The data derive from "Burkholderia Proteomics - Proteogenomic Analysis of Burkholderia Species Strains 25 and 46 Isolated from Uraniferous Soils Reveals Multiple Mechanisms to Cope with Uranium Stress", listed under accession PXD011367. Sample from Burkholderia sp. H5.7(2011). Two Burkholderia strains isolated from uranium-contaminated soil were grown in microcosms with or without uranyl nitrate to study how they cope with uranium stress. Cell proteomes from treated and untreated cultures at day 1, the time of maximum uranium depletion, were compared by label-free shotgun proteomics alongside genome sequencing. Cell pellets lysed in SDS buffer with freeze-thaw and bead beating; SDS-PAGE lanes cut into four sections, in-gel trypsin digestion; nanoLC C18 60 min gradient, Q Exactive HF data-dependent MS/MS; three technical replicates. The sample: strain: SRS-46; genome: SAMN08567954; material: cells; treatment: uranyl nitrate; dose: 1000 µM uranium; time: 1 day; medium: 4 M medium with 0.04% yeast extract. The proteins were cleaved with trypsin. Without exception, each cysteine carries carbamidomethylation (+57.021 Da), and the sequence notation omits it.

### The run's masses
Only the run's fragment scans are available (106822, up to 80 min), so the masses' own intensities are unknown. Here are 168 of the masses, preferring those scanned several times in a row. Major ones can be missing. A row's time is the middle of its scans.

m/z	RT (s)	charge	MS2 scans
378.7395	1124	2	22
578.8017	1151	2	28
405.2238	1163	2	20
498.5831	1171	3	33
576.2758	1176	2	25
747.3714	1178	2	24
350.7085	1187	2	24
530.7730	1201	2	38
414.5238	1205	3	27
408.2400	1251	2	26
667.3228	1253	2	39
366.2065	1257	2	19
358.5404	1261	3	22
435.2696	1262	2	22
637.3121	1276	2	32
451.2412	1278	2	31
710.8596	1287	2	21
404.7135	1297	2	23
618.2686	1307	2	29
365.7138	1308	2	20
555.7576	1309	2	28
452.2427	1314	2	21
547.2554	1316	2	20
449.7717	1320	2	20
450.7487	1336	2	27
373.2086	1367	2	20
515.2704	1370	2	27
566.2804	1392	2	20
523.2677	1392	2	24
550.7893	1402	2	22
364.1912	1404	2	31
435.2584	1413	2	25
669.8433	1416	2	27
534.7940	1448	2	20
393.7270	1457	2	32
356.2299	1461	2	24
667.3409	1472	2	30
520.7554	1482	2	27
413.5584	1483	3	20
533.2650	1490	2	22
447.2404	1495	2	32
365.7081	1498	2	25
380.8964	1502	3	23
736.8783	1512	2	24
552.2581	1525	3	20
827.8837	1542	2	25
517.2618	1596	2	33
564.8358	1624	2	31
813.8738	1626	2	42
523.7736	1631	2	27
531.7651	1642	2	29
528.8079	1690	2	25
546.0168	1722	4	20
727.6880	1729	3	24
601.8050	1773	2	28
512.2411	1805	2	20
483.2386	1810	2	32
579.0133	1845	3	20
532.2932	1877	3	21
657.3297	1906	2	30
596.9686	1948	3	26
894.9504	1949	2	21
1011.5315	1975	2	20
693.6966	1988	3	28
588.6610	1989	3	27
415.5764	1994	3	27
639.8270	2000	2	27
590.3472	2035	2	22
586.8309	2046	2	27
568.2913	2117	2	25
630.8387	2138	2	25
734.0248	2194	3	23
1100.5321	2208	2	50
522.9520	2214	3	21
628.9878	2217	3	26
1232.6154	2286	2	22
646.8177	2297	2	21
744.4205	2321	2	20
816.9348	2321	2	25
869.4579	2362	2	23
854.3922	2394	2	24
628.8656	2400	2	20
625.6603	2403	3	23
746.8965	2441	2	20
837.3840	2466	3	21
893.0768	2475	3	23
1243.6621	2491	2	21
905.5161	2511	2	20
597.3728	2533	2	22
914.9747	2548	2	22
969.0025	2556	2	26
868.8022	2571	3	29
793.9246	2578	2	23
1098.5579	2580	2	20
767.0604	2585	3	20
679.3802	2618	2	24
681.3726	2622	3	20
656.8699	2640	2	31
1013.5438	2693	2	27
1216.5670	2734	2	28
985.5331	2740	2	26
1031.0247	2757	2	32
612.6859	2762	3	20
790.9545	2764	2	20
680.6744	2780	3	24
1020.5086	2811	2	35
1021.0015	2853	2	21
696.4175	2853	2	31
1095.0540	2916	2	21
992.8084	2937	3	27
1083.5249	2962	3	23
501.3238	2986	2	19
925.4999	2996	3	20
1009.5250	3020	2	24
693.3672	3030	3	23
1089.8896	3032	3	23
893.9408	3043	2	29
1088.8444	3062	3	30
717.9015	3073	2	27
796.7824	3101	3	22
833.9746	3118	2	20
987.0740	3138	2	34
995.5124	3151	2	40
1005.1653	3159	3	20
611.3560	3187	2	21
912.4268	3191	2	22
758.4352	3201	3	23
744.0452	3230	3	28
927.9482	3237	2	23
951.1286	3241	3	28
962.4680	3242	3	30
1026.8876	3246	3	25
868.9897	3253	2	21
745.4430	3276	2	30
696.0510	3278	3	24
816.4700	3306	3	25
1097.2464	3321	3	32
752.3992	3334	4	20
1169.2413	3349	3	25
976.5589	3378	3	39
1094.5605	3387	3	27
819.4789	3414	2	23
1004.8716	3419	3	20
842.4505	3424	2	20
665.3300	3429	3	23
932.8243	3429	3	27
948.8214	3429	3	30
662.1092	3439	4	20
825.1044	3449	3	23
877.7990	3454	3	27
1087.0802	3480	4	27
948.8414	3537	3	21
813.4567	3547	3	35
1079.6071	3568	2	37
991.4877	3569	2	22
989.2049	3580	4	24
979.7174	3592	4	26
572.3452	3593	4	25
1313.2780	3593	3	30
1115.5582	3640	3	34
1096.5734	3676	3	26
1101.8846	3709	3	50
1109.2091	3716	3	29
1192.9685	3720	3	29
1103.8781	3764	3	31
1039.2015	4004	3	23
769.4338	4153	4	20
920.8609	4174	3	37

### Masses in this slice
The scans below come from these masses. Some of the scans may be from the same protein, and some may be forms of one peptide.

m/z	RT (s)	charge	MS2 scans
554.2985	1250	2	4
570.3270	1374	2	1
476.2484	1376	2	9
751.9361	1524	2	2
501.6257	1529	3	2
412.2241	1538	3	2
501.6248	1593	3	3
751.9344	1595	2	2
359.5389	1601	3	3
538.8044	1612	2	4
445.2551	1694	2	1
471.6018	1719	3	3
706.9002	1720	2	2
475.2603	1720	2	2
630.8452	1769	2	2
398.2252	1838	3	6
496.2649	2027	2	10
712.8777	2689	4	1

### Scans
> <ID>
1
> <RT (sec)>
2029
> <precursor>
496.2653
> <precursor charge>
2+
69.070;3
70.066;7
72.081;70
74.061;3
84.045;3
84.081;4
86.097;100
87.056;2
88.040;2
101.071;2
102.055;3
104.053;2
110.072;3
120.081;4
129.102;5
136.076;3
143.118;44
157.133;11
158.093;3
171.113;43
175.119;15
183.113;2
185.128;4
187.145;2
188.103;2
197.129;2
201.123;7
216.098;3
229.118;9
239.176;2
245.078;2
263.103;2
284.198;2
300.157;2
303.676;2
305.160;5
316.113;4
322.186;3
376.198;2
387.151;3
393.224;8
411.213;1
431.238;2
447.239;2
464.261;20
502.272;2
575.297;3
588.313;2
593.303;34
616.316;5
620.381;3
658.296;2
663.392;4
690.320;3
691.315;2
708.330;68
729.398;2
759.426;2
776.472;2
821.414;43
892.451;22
Proposed peptide: VAIDEAAFR
ID confidence: 0.99
Source protein: a variant or close relative of Transaldolase (tal, A0AAU8UHZ5, Burkholderia ubonensis)
Assigned peaks: 72.08 is imm(V), 84.05 is imm(E-H2O), 86.10 is imm(L/I), 88.04 is imm(D), 102.06 is imm(E), 120.08 is imm(F), 143.12 is a2, 157.13 is internal AI-CO, 158.09 is y1-NH3, 171.11 is b2, 175.12 is y1, 185.13 is internal AI, 201.12 is internal ID-CO, 229.12 is internal ID, 245.08 is internal DE, 284.20 is b3, 300.16 is internal AID, 305.16 is y2-NH3, 316.11 is internal DEA, 322.19 is y2, 376.20 is y3-NH3, 387.15 is internal DEAA, 393.22 is y3, 411.21 is y7++, 447.24 is y4-NH3, 464.26 is y4, 575.30 is y5-H2O, 593.30 is y5, 690.32 is y6-H2O, 708.33 is y6, 821.41 is y7, 892.45 is y8

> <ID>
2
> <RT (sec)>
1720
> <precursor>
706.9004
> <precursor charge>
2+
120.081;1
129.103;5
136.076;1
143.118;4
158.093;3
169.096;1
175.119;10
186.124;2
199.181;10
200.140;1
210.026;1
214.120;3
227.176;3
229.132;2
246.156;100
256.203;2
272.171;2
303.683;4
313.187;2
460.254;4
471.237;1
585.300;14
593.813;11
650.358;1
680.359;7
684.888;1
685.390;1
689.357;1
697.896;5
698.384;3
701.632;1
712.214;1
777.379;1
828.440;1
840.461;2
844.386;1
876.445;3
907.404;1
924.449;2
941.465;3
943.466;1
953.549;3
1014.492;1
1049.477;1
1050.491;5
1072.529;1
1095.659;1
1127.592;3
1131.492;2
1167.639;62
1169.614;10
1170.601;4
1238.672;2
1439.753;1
Proposed peptide: LIPGRVSTEVDAR
ID confidence: 0.99
Source protein: Transaldolase (tal, A0AAU8UHZ5, Burkholderia ubonensis)
Assigned peaks: 158.09 is y1-NH3, 175.12 is y1, 199.18 is a2, 227.18 is b2, 229.13 is y2-NH3, 246.16 is y2, 460.25 is y4, 585.30 is y11-NH3++, 593.81 is y11++, 650.36 is y12++, 697.90 is p-H2O++, 698.38 is p-NH3++, 777.38 is y7, 876.45 is y8, 953.55 is b9, 1072.53 is y10-NH3, 1167.64 is b11, 1238.67 is b12

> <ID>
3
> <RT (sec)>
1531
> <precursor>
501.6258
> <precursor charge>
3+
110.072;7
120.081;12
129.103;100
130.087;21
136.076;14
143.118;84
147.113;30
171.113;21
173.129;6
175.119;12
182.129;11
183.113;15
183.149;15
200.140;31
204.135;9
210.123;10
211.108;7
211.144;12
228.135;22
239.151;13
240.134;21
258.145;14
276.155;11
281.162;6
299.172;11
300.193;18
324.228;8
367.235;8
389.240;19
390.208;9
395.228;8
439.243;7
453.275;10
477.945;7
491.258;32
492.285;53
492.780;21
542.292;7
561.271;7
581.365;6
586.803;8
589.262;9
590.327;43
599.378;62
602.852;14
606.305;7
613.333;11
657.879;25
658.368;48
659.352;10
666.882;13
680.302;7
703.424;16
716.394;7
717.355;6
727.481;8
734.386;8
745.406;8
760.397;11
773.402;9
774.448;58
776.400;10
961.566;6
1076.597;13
Proposed peptide: AVQKDAYKPILEK
ID confidence: 0.99
Source protein: Transaldolase (tal, A0AAU8UHZ5, Burkholderia ubonensis)
Assigned peaks: 129.10 is y1-H2O, 130.09 is y1-NH3, 136.08 is imm(Y), 143.12 is a2, 147.11 is y1, 171.11 is b2, 183.15 is internal PI-CO, 200.14 is internal VQ-CO, 211.14 is internal PI, 228.14 is internal VQ, 258.15 is y2-H2O, 276.16 is y2, 281.16 is b3-H2O, 299.17 is b3, 300.19 is y5++, 324.23 is internal PIL, 389.24 is y3, 453.28 is internal PILE, 477.95 is y12+++, 542.29 is b5, 581.37 is y5-H2O, 599.38 is y5, 602.85 is y10++, 613.33 is b6, 657.88 is y11-H2O++, 658.37 is y11-NH3++, 666.88 is y11++, 776.40 is b7, 961.57 is y8, 1076.60 is y9

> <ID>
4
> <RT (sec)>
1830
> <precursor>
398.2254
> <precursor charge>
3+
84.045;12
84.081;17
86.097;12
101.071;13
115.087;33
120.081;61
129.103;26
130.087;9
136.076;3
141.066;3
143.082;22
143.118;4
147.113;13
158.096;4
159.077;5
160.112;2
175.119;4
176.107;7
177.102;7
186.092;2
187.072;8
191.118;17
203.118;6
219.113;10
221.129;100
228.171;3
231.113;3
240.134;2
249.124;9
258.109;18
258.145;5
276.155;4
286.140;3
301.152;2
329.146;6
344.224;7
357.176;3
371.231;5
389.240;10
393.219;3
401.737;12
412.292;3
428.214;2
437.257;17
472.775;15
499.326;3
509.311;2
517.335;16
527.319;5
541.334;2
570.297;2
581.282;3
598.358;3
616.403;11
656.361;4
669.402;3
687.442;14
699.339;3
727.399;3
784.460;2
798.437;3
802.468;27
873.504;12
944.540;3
Proposed peptide: TFAADAVKLEK
ID confidence: 0.99
Source protein: Transaldolase (tal, A0AAU8UHZ5, Burkholderia ubonensis)
Assigned peaks: 84.05 is imm(E-H2O), 84.08 is imm(K-NH3), 86.10 is imm(L/I), 115.09 is internal AA-CO, 120.08 is imm(F), 129.10 is y1-H2O, 130.09 is y1-NH3, 143.08 is internal AA, 147.11 is y1, 159.08 is internal AD-CO, 187.07 is internal AD, 191.12 is internal FA-CO, 219.11 is internal FA, 221.13 is a2, 228.17 is internal VK, 231.11 is b2-H2O, 249.12 is b2, 258.11 is internal AAD, 258.15 is y2-H2O, 276.16 is y2, 286.14 is internal DAV, 329.15 is internal AADA, 344.22 is y6++, 357.18 is internal ADAV, 371.23 is y3-H2O, 389.24 is y3, 401.74 is y7++, 412.29 is internal AVKL, 437.26 is y8++, 472.78 is y9++, 499.33 is y4-H2O, 517.34 is y4, 616.40 is y5, 687.44 is y6, 784.46 is y7-H2O, 802.47 is y7, 873.50 is y8, 944.54 is y9

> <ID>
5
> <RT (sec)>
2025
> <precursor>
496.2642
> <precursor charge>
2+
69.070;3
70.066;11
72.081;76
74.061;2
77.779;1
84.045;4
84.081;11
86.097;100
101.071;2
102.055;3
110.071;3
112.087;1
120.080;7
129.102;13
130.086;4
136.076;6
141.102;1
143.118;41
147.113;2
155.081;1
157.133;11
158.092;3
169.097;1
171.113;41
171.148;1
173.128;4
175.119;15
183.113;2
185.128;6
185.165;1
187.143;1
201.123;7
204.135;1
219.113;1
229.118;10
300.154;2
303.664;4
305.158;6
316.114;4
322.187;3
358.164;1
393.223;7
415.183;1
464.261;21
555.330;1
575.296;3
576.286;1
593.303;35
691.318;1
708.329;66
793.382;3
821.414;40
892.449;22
Same precursor as scan 1 and at about the same time. The peaks in common include that scan's y1, y2, y3, y4, y5, y6, y7 and y8.
Proposed peptide: VAIDEAAFR
ID confidence: 0.99
Source protein: a variant or close relative of Transaldolase (tal, A0AAU8UHZ5, Burkholderia ubonensis)
Assigned peaks: 72.08 is imm(V), 84.05 is imm(E-H2O), 86.10 is imm(L/I), 102.06 is imm(E), 112.09 is imm(R-NH3), 120.08 is imm(F), 143.12 is a2, 157.13 is internal AI-CO, 158.09 is y1-NH3, 171.11 is b2, 175.12 is y1, 185.13 is internal AI, 201.12 is internal ID-CO, 219.11 is internal AF, 229.12 is internal ID, 300.15 is internal AID, 305.16 is y2-NH3, 316.11 is internal DEA, 322.19 is y2, 393.22 is y3, 464.26 is y4, 575.30 is y5-H2O, 593.30 is y5, 708.33 is y6, 821.41 is y7, 892.45 is y8

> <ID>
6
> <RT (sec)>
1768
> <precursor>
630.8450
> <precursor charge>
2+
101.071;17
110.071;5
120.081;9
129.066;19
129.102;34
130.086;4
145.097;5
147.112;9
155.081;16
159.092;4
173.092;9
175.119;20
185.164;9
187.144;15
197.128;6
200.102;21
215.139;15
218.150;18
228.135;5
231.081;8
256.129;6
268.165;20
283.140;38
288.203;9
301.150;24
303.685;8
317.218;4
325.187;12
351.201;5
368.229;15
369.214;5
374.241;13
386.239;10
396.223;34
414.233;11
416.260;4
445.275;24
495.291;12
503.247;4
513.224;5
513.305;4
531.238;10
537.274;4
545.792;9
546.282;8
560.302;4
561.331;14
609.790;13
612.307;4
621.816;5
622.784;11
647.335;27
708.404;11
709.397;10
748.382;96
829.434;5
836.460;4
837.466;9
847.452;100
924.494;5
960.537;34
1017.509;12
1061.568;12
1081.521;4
Proposed peptide: GAATLVTSDAGVAK
ID confidence: 0.99
Source protein: GNAT family N-acetyltransferase (BGV66_32730, A0ABD6PTV2, Burkholderia ubonensis)
Assigned peaks: 101.07 is a2, 129.07 is b2, 129.10 is y1-H2O, 130.09 is y1-NH3, 145.10 is internal AT-CO, 147.11 is y1, 155.08 is internal AT-H2O, 173.09 is internal AT, 187.14 is internal TL-CO, 197.13 is internal TL-H2O, 200.10 is b3, 215.14 is internal TL, 218.15 is y2, 228.14 is internal AGV, 283.14 is b4-H2O, 301.15 is b4, 317.22 is y3, 374.24 is y4, 386.24 is a5, 396.22 is b5-H2O, 414.23 is b5, 445.28 is y5, 495.29 is b6-H2O, 513.31 is b6, 560.30 is y6, 647.34 is y7, 748.38 is y8, 829.43 is y9-H2O, 847.45 is y9, 960.54 is y10, 1061.57 is y11

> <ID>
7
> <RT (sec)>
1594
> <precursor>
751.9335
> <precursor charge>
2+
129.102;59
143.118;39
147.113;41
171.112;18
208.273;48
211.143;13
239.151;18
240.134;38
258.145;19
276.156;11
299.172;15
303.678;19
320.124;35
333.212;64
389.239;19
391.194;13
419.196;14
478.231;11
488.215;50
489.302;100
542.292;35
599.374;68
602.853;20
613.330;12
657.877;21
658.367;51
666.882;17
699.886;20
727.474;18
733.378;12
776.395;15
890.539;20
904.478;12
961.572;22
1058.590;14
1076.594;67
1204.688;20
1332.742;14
The same neutral mass as scan 3, at another charge. Recurring here: scan 3's y1, y2, y3, y5, y8, y9, y10++ and y11++.
Proposed peptide: AVQKDAYKPILEK
ID confidence: 0.99
Source protein: Transaldolase (tal, A0AAU8UHZ5, Burkholderia ubonensis)
Assigned peaks: 129.10 is y1-H2O, 143.12 is a2, 147.11 is y1, 171.11 is b2, 211.14 is internal PI, 258.15 is y2-H2O, 276.16 is y2, 299.17 is b3, 389.24 is y3, 478.23 is internal KDAY, 542.29 is b5, 599.37 is y5, 602.85 is y10++, 613.33 is b6, 657.88 is y11-H2O++, 658.37 is y11-NH3++, 666.88 is y11++, 727.47 is y6, 776.40 is b7, 890.54 is y7, 904.48 is b8, 961.57 is y8, 1058.59 is y9-H2O, 1076.59 is y9, 1204.69 is y10, 1332.74 is y11

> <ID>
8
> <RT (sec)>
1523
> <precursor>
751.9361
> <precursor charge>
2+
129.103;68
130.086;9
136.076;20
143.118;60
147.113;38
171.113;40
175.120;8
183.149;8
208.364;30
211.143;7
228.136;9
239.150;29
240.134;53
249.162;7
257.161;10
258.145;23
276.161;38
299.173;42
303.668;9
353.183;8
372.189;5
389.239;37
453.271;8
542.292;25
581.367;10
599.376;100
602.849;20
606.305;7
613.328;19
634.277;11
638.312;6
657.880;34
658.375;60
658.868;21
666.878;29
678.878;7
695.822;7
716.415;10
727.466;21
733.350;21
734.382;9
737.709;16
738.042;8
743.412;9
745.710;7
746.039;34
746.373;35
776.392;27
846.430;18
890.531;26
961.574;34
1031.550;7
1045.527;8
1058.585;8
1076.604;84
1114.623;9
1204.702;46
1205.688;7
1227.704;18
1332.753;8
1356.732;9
The same neutral mass as scan 3, at another charge and at about the same time. Shared peaks include that scan's b7, y1, y3, y5, y8, y9, y10++ and y11++.
Proposed peptide: AVQKDAYKPILEK
ID confidence: 0.99
Source protein: Transaldolase (tal, A0AAU8UHZ5, Burkholderia ubonensis)
Assigned peaks: 129.10 is y1-H2O, 130.09 is y1-NH3, 136.08 is imm(Y), 143.12 is a2, 147.11 is y1, 171.11 is b2, 183.15 is internal PI-CO, 211.14 is internal PI, 228.14 is internal VQ, 257.16 is internal QK, 258.15 is y2-H2O, 299.17 is b3, 372.19 is internal QKD, 389.24 is y3, 453.27 is internal PILE, 542.29 is b5, 581.37 is y5-H2O, 599.38 is y5, 602.85 is y10++, 613.33 is b6, 657.88 is y11-H2O++, 658.38 is y11-NH3++, 666.88 is y11++, 678.88 is b12++, 716.42 is y12++, 727.47 is y6, 743.41 is p-NH3++, 776.39 is b7, 890.53 is y7, 961.57 is y8, 1058.59 is y9-H2O, 1076.60 is y9, 1114.62 is b10, 1204.70 is y10, 1227.70 is b11, 1332.75 is y11, 1356.73 is b12

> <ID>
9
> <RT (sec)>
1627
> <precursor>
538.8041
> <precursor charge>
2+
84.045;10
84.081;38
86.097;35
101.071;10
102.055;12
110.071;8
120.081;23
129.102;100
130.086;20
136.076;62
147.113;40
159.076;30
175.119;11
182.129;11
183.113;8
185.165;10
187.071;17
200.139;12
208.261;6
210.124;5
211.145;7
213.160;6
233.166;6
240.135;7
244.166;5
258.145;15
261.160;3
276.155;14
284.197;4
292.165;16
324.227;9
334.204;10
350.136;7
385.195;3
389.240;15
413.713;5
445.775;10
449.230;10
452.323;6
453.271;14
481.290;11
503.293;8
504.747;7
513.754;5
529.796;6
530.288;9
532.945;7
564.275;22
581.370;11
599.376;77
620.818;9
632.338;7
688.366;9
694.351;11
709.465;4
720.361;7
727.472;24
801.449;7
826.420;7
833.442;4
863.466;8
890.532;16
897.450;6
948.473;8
Against scan 7, this peptide measures about 426.26 Da lighter. Shared peaks include that scan's y1, y2, y3, y5, y6 and y7. Moved by the same mass: that scan's b6 to 187.07 (b2 here), b7 to 350.14 (b3 here).
Proposed peptide: DAYKPILEK
ID confidence: 0.99
Source protein: Transaldolase (tal, A0AAU8UHZ5, Burkholderia ubonensis)
Assigned peaks: 84.05 is imm(E-H2O), 84.08 is imm(K-NH3), 86.10 is imm(L/I), 102.06 is imm(E), 129.10 is y1-H2O, 130.09 is y1-NH3, 136.08 is imm(Y), 147.11 is y1, 159.08 is a2, 187.07 is b2, 211.15 is internal PI, 258.15 is y2-H2O, 276.16 is y2, 292.17 is internal YK, 324.23 is internal PIL, 350.14 is b3, 389.24 is y3, 445.78 is y7++, 452.32 is internal KPIL, 453.27 is internal PILE, 481.29 is y8++, 529.80 is p-H2O++, 530.29 is p-NH3++, 581.37 is y5-H2O, 599.38 is y5, 688.37 is b6, 709.47 is y6-H2O, 727.47 is y6, 801.45 is b7, 890.53 is y7

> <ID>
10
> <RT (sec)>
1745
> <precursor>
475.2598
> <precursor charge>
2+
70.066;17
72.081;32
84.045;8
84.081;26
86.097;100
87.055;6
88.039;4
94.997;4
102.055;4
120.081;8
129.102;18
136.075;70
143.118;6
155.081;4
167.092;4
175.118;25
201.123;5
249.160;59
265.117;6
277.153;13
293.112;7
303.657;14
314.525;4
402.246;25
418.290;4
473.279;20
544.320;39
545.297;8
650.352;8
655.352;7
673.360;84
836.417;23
Proposed peptide: LYEAAGIGR
ID confidence: 0.99
Source protein: Transaldolase (tal, A0AAU8UHZ5, Burkholderia ubonensis)
Assigned peaks: 84.05 is imm(E-H2O), 86.10 is imm(L/I), 102.06 is imm(E), 136.08 is imm(Y), 175.12 is y1, 249.16 is a2, 265.12 is internal YE-CO, 277.15 is b2, 293.11 is internal YE, 402.25 is y4, 473.28 is y5, 544.32 is y6, 655.35 is y7-H2O, 673.36 is y7, 836.42 is y8

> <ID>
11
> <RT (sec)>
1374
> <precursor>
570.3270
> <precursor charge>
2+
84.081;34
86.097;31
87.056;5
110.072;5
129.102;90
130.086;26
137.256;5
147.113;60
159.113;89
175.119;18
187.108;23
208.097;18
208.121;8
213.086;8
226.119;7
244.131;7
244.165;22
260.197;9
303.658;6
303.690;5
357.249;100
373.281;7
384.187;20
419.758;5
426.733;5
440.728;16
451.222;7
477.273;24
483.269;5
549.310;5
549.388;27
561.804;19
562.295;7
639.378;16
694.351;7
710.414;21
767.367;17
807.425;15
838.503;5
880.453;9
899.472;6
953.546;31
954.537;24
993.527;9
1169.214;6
Proposed peptide: SVDKAHELIK
ID confidence: 0.99
Source protein: Transaldolase (tal, A0AAU8UHZ5, Burkholderia ubonensis)
Assigned peaks: 84.08 is imm(K-NH3), 86.10 is imm(L/I), 110.07 is imm(H), 129.10 is y1-H2O, 130.09 is y1-NH3, 147.11 is y1, 159.11 is a2, 187.11 is b2, 244.13 is internal DK, 260.20 is y2, 373.28 is y3, 384.19 is b7++, 419.76 is y7++, 440.73 is b8++, 477.27 is y8++, 561.80 is p-NH3++, 639.38 is y5, 710.41 is y6, 767.37 is b7, 838.50 is y7, 880.45 is b8, 953.55 is y8, 993.53 is b9

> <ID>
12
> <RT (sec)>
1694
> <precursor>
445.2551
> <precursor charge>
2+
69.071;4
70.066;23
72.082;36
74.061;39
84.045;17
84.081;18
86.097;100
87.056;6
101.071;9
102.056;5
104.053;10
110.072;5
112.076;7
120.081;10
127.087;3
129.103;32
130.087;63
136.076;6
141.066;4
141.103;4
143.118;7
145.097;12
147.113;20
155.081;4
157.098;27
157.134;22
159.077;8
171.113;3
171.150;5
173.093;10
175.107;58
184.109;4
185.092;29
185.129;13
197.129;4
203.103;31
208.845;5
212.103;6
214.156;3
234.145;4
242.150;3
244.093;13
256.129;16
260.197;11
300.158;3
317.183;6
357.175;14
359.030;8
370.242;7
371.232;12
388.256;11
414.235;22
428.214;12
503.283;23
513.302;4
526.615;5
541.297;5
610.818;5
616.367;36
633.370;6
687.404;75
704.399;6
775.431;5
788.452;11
Proposed peptide: TTALDQLK
ID confidence: 0.99
Source protein: Transaldolase (tal, A0AAU8UHZ5, Burkholderia ubonensis)
Assigned peaks: 74.06 is a1, 84.05 is imm(Q-NH3), 84.08 is imm(K-NH3), 86.10 is imm(L/I), 101.07 is imm(Q), 129.10 is y1-H2O, 130.09 is y1-NH3, 145.10 is internal TA-CO, 147.11 is y1, 155.08 is internal TA-H2O, 157.13 is internal AL-CO, 173.09 is internal TA, 175.11 is a2, 185.09 is b2-H2O, 185.13 is internal AL, 203.10 is b2, 214.16 is internal QL-CO, 242.15 is internal QL, 244.09 is internal DQ, 256.13 is b3-H2O, 260.20 is y2, 300.16 is internal ALD, 357.18 is internal LDQ, 370.24 is y3-H2O, 371.23 is y3-NH3, 388.26 is y3, 428.21 is internal ALDQ, 503.28 is y4, 616.37 is y5, 687.40 is y6, 788.45 is y7

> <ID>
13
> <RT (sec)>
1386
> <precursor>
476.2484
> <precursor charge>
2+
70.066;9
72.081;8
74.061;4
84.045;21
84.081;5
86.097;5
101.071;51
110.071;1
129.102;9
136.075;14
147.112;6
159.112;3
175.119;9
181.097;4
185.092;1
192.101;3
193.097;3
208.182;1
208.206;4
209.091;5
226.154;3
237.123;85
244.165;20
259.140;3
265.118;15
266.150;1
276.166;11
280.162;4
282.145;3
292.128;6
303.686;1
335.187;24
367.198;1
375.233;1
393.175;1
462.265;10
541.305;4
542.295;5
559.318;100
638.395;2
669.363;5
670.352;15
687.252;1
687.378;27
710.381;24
Proposed peptide: TYQPSVTR
ID confidence: 0.99
Source protein: Large ribosomal subunit protein bL34 (rpmH, A0A081V8F3, Burkholderia cepacia)
Assigned peaks: 70.07 is imm(P), 72.08 is imm(V), 74.06 is a1, 84.05 is imm(Q-NH3), 101.07 is imm(Q), 136.08 is imm(Y), 175.12 is y1, 185.09 is internal PS, 237.12 is a2, 259.14 is y2-NH3, 265.12 is b2, 276.17 is y2, 280.16 is y5++, 292.13 is internal YQ, 335.19 is y6-H2O++, 375.23 is y3, 393.18 is b3, 462.27 is y4, 541.31 is y5-H2O, 542.30 is y5-NH3, 559.32 is y5, 669.36 is y6-H2O, 670.35 is y6-NH3, 687.38 is y6

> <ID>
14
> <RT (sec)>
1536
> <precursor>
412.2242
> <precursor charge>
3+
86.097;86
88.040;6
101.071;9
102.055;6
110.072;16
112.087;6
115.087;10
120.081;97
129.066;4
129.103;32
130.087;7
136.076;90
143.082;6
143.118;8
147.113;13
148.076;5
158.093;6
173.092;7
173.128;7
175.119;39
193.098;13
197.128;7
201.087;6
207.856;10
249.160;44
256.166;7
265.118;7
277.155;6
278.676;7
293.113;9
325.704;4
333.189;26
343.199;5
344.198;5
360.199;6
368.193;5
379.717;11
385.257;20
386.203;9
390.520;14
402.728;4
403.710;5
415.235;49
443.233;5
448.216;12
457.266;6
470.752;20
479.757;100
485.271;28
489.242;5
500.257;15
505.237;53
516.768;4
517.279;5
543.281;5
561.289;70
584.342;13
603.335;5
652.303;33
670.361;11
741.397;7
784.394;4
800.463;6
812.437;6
Proposed peptide: LYEAAGIGRER
ID confidence: 0.99
Source protein: Transaldolase (tal, A0AAU8UHZ5, Burkholderia ubonensis)
Assigned peaks: 86.10 is imm(L/I), 101.07 is internal AG-CO, 102.06 is imm(E), 112.09 is imm(R-NH3), 129.07 is internal AG, 136.08 is imm(Y), 158.09 is y1-NH3, 173.09 is internal EA-CO, 175.12 is y1, 201.09 is internal EA, 249.16 is a2, 265.12 is internal YE-CO, 277.16 is b2, 293.11 is internal YE, 344.20 is y6++, 379.72 is y7++, 415.24 is y8++, 443.23 is y3-NH3, 470.75 is y9-H2O++, 479.76 is y9++, 500.26 is y4-NH3, 561.29 is y10++, 670.36 is y6-NH3, 741.40 is y7-NH3, 812.44 is y8-NH3
Probable second peptide in the scan: AAKDVVFGDSAR (3+), giving 143.08 is b2, 333.19 is y3, 386.20 is b4, 448.22 is y4, 485.27 is b5, 505.24 is y5, 584.34 is b6, 652.30 is y6

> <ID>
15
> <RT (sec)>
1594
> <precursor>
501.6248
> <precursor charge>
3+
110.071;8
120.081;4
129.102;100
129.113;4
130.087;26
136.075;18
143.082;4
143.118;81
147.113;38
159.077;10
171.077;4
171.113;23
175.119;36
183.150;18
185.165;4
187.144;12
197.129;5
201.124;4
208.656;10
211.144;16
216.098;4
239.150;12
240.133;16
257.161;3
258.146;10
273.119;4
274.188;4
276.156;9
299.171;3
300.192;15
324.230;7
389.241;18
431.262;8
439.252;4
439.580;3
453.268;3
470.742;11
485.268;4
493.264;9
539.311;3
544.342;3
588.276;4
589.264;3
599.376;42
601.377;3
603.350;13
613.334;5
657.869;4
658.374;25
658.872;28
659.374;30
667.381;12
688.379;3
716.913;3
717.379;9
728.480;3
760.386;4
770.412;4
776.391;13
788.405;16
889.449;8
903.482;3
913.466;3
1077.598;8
The same neutral mass as scan 7, at another charge and at about the same time. The peaks in common include scan 7's b2, b3, b6, b7, y1, y2, y3 and y5.
Proposed peptide: AVQKDAYKPILEK
ID confidence: 0.99
Source protein: Transaldolase (tal, A0AAU8UHZ5, Burkholderia ubonensis)
Assigned peaks: 129.10 is y1-H2O, 130.09 is y1-NH3, 136.08 is imm(Y), 143.12 is a2, 147.11 is y1, 171.11 is b2, 258.15 is y2-H2O, 276.16 is y2, 299.17 is b3, 300.19 is y5++, 324.23 is internal PIL, 389.24 is y3, 453.27 is internal PILE, 599.38 is y5, 613.33 is b6, 657.87 is y11-H2O++, 776.39 is b7

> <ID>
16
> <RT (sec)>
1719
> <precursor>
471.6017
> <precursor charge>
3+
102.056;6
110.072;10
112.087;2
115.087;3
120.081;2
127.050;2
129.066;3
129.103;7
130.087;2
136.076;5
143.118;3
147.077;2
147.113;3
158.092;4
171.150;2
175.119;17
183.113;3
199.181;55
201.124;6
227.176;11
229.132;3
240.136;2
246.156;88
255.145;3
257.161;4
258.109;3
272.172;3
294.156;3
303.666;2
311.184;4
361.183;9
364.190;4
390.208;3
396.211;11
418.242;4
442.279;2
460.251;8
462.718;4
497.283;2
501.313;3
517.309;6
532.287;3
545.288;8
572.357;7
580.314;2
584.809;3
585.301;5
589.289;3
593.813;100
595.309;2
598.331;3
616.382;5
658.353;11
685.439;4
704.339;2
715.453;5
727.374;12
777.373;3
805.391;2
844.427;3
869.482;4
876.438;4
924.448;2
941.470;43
Same neutral mass as scan 2, at another charge and at about the same time. The peaks in common include scan 2's b2, y1, y2, y4, y7, y8 and y11++.
Proposed peptide: LIPGRVSTEVDAR
ID confidence: 0.99
Source protein: Transaldolase (tal, A0AAU8UHZ5, Burkholderia ubonensis)
Assigned peaks: 102.06 is imm(E), 112.09 is imm(R-NH3), 158.09 is y1-NH3, 175.12 is y1, 199.18 is a2, 227.18 is b2, 229.13 is y2-NH3, 246.16 is y2, 311.18 is internal PGR, 361.18 is y3, 396.21 is y11+++, 460.25 is y4, 497.28 is internal PGRVS, 545.29 is y10++, 584.81 is y11-H2O++, 585.30 is y11-NH3++, 589.29 is y5, 593.81 is y11++, 598.33 is internal PGRVST, 777.37 is y7, 876.44 is y8

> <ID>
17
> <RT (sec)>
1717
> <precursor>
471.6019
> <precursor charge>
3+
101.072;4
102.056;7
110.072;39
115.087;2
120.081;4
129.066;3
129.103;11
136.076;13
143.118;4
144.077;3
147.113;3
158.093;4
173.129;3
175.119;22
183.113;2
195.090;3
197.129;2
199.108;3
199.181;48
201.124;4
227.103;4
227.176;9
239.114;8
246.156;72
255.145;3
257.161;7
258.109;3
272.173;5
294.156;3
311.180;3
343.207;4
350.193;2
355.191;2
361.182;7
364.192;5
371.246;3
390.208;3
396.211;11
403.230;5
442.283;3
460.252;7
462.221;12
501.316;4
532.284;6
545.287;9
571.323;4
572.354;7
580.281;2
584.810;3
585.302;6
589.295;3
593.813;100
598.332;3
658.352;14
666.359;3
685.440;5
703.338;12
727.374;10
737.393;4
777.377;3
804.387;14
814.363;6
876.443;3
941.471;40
The same precursor as scan 16 and at about the same time. Recurring here: that scan's y3, y4, y5, y7, y8, y10++, y11++ and y11+++.
Proposed peptide: LIPGRVSTEVDAR
ID confidence: 0.99
Source protein: Transaldolase (tal, A0AAU8UHZ5, Burkholderia ubonensis)
Assigned peaks: 102.06 is imm(E), 158.09 is y1-NH3, 175.12 is y1, 199.18 is a2, 227.18 is b2, 246.16 is y2, 343.21 is internal RVS, 361.18 is y3, 396.21 is y11+++, 460.25 is y4, 545.29 is y10++, 584.81 is y11-H2O++, 585.30 is y11-NH3++, 589.30 is y5, 593.81 is y11++, 598.33 is internal PGRVST, 777.38 is y7, 876.44 is y8
Probable second peptide in the scan: AGELAQVVR (2+), giving 129.07 is b2, 258.11 is b3, 501.32 is y4, 572.35 is y5, 685.44 is y6

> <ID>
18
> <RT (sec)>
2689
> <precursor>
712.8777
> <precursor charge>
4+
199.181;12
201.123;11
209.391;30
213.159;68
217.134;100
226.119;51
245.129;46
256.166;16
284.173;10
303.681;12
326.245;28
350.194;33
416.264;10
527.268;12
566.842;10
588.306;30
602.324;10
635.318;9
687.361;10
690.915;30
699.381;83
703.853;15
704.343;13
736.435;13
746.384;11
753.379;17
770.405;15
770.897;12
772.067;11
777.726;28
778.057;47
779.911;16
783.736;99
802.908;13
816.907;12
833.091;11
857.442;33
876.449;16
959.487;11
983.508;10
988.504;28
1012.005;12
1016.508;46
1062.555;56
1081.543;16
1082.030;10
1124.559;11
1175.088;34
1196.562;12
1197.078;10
Proposed peptide: ALAPFPQTGTLFVVHSTSHSAPADAVAR
ID confidence: 0.99
Source protein: GNAT family N-acetyltransferase (BGV66_32730, A0ABD6PTV2, Burkholderia ubonensis)
Assigned peaks: 256.17 is b3, 350.19 is y7++, 416.26 is y4, 602.32 is y6, 635.32 is y13++, 699.38 is y7, 703.85 is y14++, 753.38 is y15++, 770.41 is y8, 783.74 is y23+++, 802.91 is y16++, 857.44 is y9, 876.45 is y17++, 983.51 is y19++, 1012.01 is y20++, 1062.56 is y21++, 1081.54 is y11, 1175.09 is y23++

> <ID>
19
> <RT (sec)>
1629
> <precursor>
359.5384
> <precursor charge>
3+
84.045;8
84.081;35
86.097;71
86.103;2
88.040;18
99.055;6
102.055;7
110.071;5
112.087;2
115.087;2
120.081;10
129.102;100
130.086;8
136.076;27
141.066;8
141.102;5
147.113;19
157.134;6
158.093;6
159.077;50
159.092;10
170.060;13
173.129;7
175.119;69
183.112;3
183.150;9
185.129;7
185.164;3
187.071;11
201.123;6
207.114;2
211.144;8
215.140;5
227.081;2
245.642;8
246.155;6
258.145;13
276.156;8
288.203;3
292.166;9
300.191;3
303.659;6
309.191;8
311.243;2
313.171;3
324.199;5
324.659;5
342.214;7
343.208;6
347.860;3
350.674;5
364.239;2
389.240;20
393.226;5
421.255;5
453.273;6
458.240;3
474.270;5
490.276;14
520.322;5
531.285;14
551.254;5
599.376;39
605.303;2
The same neutral mass as scan 9, at another charge and at about the same time. Recurring here: scan 9's b2, y1, y2, y3 and y5.
Proposed peptide: DAYKPILEK
ID confidence: 0.99
Source protein: Transaldolase (tal, A0AAU8UHZ5, Burkholderia ubonensis)
Assigned peaks: 84.05 is imm(E-H2O), 84.08 is imm(K-NH3), 86.10 is imm(L/I), 88.04 is a1, 102.06 is imm(E), 129.10 is y1-H2O, 130.09 is y1-NH3, 136.08 is imm(Y), 147.11 is y1, 159.08 is a2, 187.07 is b2, 258.15 is y2-H2O, 276.16 is y2, 300.19 is y5++, 364.24 is y6++, 389.24 is y3, 453.27 is internal PILE, 599.38 is y5

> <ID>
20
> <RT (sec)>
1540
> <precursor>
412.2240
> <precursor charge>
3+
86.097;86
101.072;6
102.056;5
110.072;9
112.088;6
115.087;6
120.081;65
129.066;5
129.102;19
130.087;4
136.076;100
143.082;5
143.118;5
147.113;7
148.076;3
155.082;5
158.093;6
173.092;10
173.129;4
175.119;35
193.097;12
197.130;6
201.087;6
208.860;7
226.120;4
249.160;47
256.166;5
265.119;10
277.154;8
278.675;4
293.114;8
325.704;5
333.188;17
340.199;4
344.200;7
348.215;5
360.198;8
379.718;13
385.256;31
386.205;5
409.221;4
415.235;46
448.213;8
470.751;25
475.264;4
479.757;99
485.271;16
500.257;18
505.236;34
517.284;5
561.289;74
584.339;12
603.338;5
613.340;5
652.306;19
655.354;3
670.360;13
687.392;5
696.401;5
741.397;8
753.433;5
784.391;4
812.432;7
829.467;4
The same precursor as scan 14 and at about the same time. Recurring here: that scan's b2, y1, y6++, y7++, y8++, y9++ and y10++.
Proposed peptide: LYEAAGIGRER
ID confidence: 0.99
Source protein: Transaldolase (tal, A0AAU8UHZ5, Burkholderia ubonensis)
Assigned peaks: 86.10 is imm(L/I), 101.07 is internal AG-CO, 102.06 is imm(E), 112.09 is imm(R-NH3), 129.07 is internal AG, 136.08 is imm(Y), 158.09 is y1-NH3, 173.09 is internal EA-CO, 175.12 is y1, 201.09 is internal EA, 249.16 is a2, 265.12 is internal YE-CO, 277.15 is b2, 293.11 is internal YE, 344.20 is y6++, 379.72 is y7++, 415.24 is y8++, 470.75 is y9-H2O++, 479.76 is y9++, 500.26 is y4-NH3, 517.28 is y4, 561.29 is y10++, 613.34 is y5-NH3, 670.36 is y6-NH3, 687.39 is y6, 741.40 is y7-NH3, 812.43 is y8-NH3, 829.47 is y8
Probable second peptide in the scan: AAKDVVFGDSAR (3+), giving 143.08 is b2, 333.19 is y3, 386.21 is b4, 448.21 is y4, 485.27 is b5, 505.24 is y5, 584.34 is b6, 652.31 is y6

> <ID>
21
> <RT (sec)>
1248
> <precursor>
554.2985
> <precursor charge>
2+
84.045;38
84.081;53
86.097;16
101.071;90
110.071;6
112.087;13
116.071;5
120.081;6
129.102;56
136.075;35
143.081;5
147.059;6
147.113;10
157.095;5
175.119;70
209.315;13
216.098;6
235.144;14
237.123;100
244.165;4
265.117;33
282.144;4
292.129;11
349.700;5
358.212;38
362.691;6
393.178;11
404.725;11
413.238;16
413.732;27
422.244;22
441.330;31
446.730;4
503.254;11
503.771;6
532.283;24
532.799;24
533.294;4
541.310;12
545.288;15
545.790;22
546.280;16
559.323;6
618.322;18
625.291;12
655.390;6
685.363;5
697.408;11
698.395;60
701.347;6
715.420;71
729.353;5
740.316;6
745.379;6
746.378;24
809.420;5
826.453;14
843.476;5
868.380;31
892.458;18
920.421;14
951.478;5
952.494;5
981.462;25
Relative to scan 13, this peptide measures about 156.10 Da heavier. Recurring here: that scan's b2, b3 and y1. Shifted by that mass, divided by the ion's charge: that scan's y5 to 715.42 (y6 here), y5++ to 358.21 (y6++ here), y6 to 843.48 (y7 here).
Proposed peptide: TYQPSVTRR
ID confidence: 0.90
Source protein: Large ribosomal subunit protein bL34 (rpmH, A0A081V8F3, Burkholderia cepacia)
Assigned peaks: 84.05 is imm(Q-NH3), 101.07 is imm(Q), 112.09 is imm(R-NH3), 136.08 is imm(Y), 175.12 is y1, 237.12 is a2, 265.12 is b2, 292.13 is internal YQ, 349.70 is y6-NH3++, 358.21 is y6++, 393.18 is b3, 413.24 is y7-H2O++, 413.73 is y7-NH3++, 422.24 is y7++, 503.77 is y8++, 541.31 is internal PSVTR, 545.29 is p-H2O++, 545.79 is p-NH3++, 697.41 is y6-H2O, 698.40 is y6-NH3, 715.42 is y6, 826.45 is y7-NH3, 843.48 is y7

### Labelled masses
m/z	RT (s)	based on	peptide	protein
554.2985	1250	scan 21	TYQPSVTRR	rpmH
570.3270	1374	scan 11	SVDKAHELIK	tal
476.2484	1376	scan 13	TYQPSVTR	rpmH
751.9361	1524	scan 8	AVQKDAYKPILEK	tal
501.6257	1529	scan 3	AVQKDAYKPILEK	tal
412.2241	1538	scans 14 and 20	LYEAAGIGRER	tal
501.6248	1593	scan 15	AVQKDAYKPILEK	tal
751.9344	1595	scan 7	AVQKDAYKPILEK	tal
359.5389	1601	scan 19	DAYKPILEK	tal
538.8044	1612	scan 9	DAYKPILEK	tal
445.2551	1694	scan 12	TTALDQLK	tal
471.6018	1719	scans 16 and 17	LIPGRVSTEVDAR	tal
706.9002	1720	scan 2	LIPGRVSTEVDAR	tal
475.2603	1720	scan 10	LYEAAGIGR	tal
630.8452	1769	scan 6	GAATLVTSDAGVAK	GNAT family N-acetyltransferase (A0ABD6PTV2)
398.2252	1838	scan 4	TFAADAVKLEK	tal
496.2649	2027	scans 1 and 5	VAIDEAAFR	a variant or close relative of tal
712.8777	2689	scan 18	ALAPFPQTGTLFVVHSTSHSAPADAVAR	GNAT family N-acetyltransferase (A0ABD6PTV2)

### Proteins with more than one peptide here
- Scans 1, 2, 3, 4, 5, 7, 8, 9, 10, 11, 12, 14, 15, 16, 17, 19 and 20: 9 peptides of Transaldolase (tal, A0AAU8UHZ5, Burkholderia ubonensis) or of its close relatives.
- Scans 6 and 18: 2 peptides of GNAT family N-acetyltransferase (BGV66_32730, A0ABD6PTV2, Burkholderia ubonensis). These scans cover residues 284-297 and 352-379 of its 786 residues.
- Scans 13 and 21: 2 peptides of Large ribosomal subunit protein bL34 (rpmH, A0A081V8F3, Burkholderia cepacia). These scans cover residues 4-12 of its 44 residues.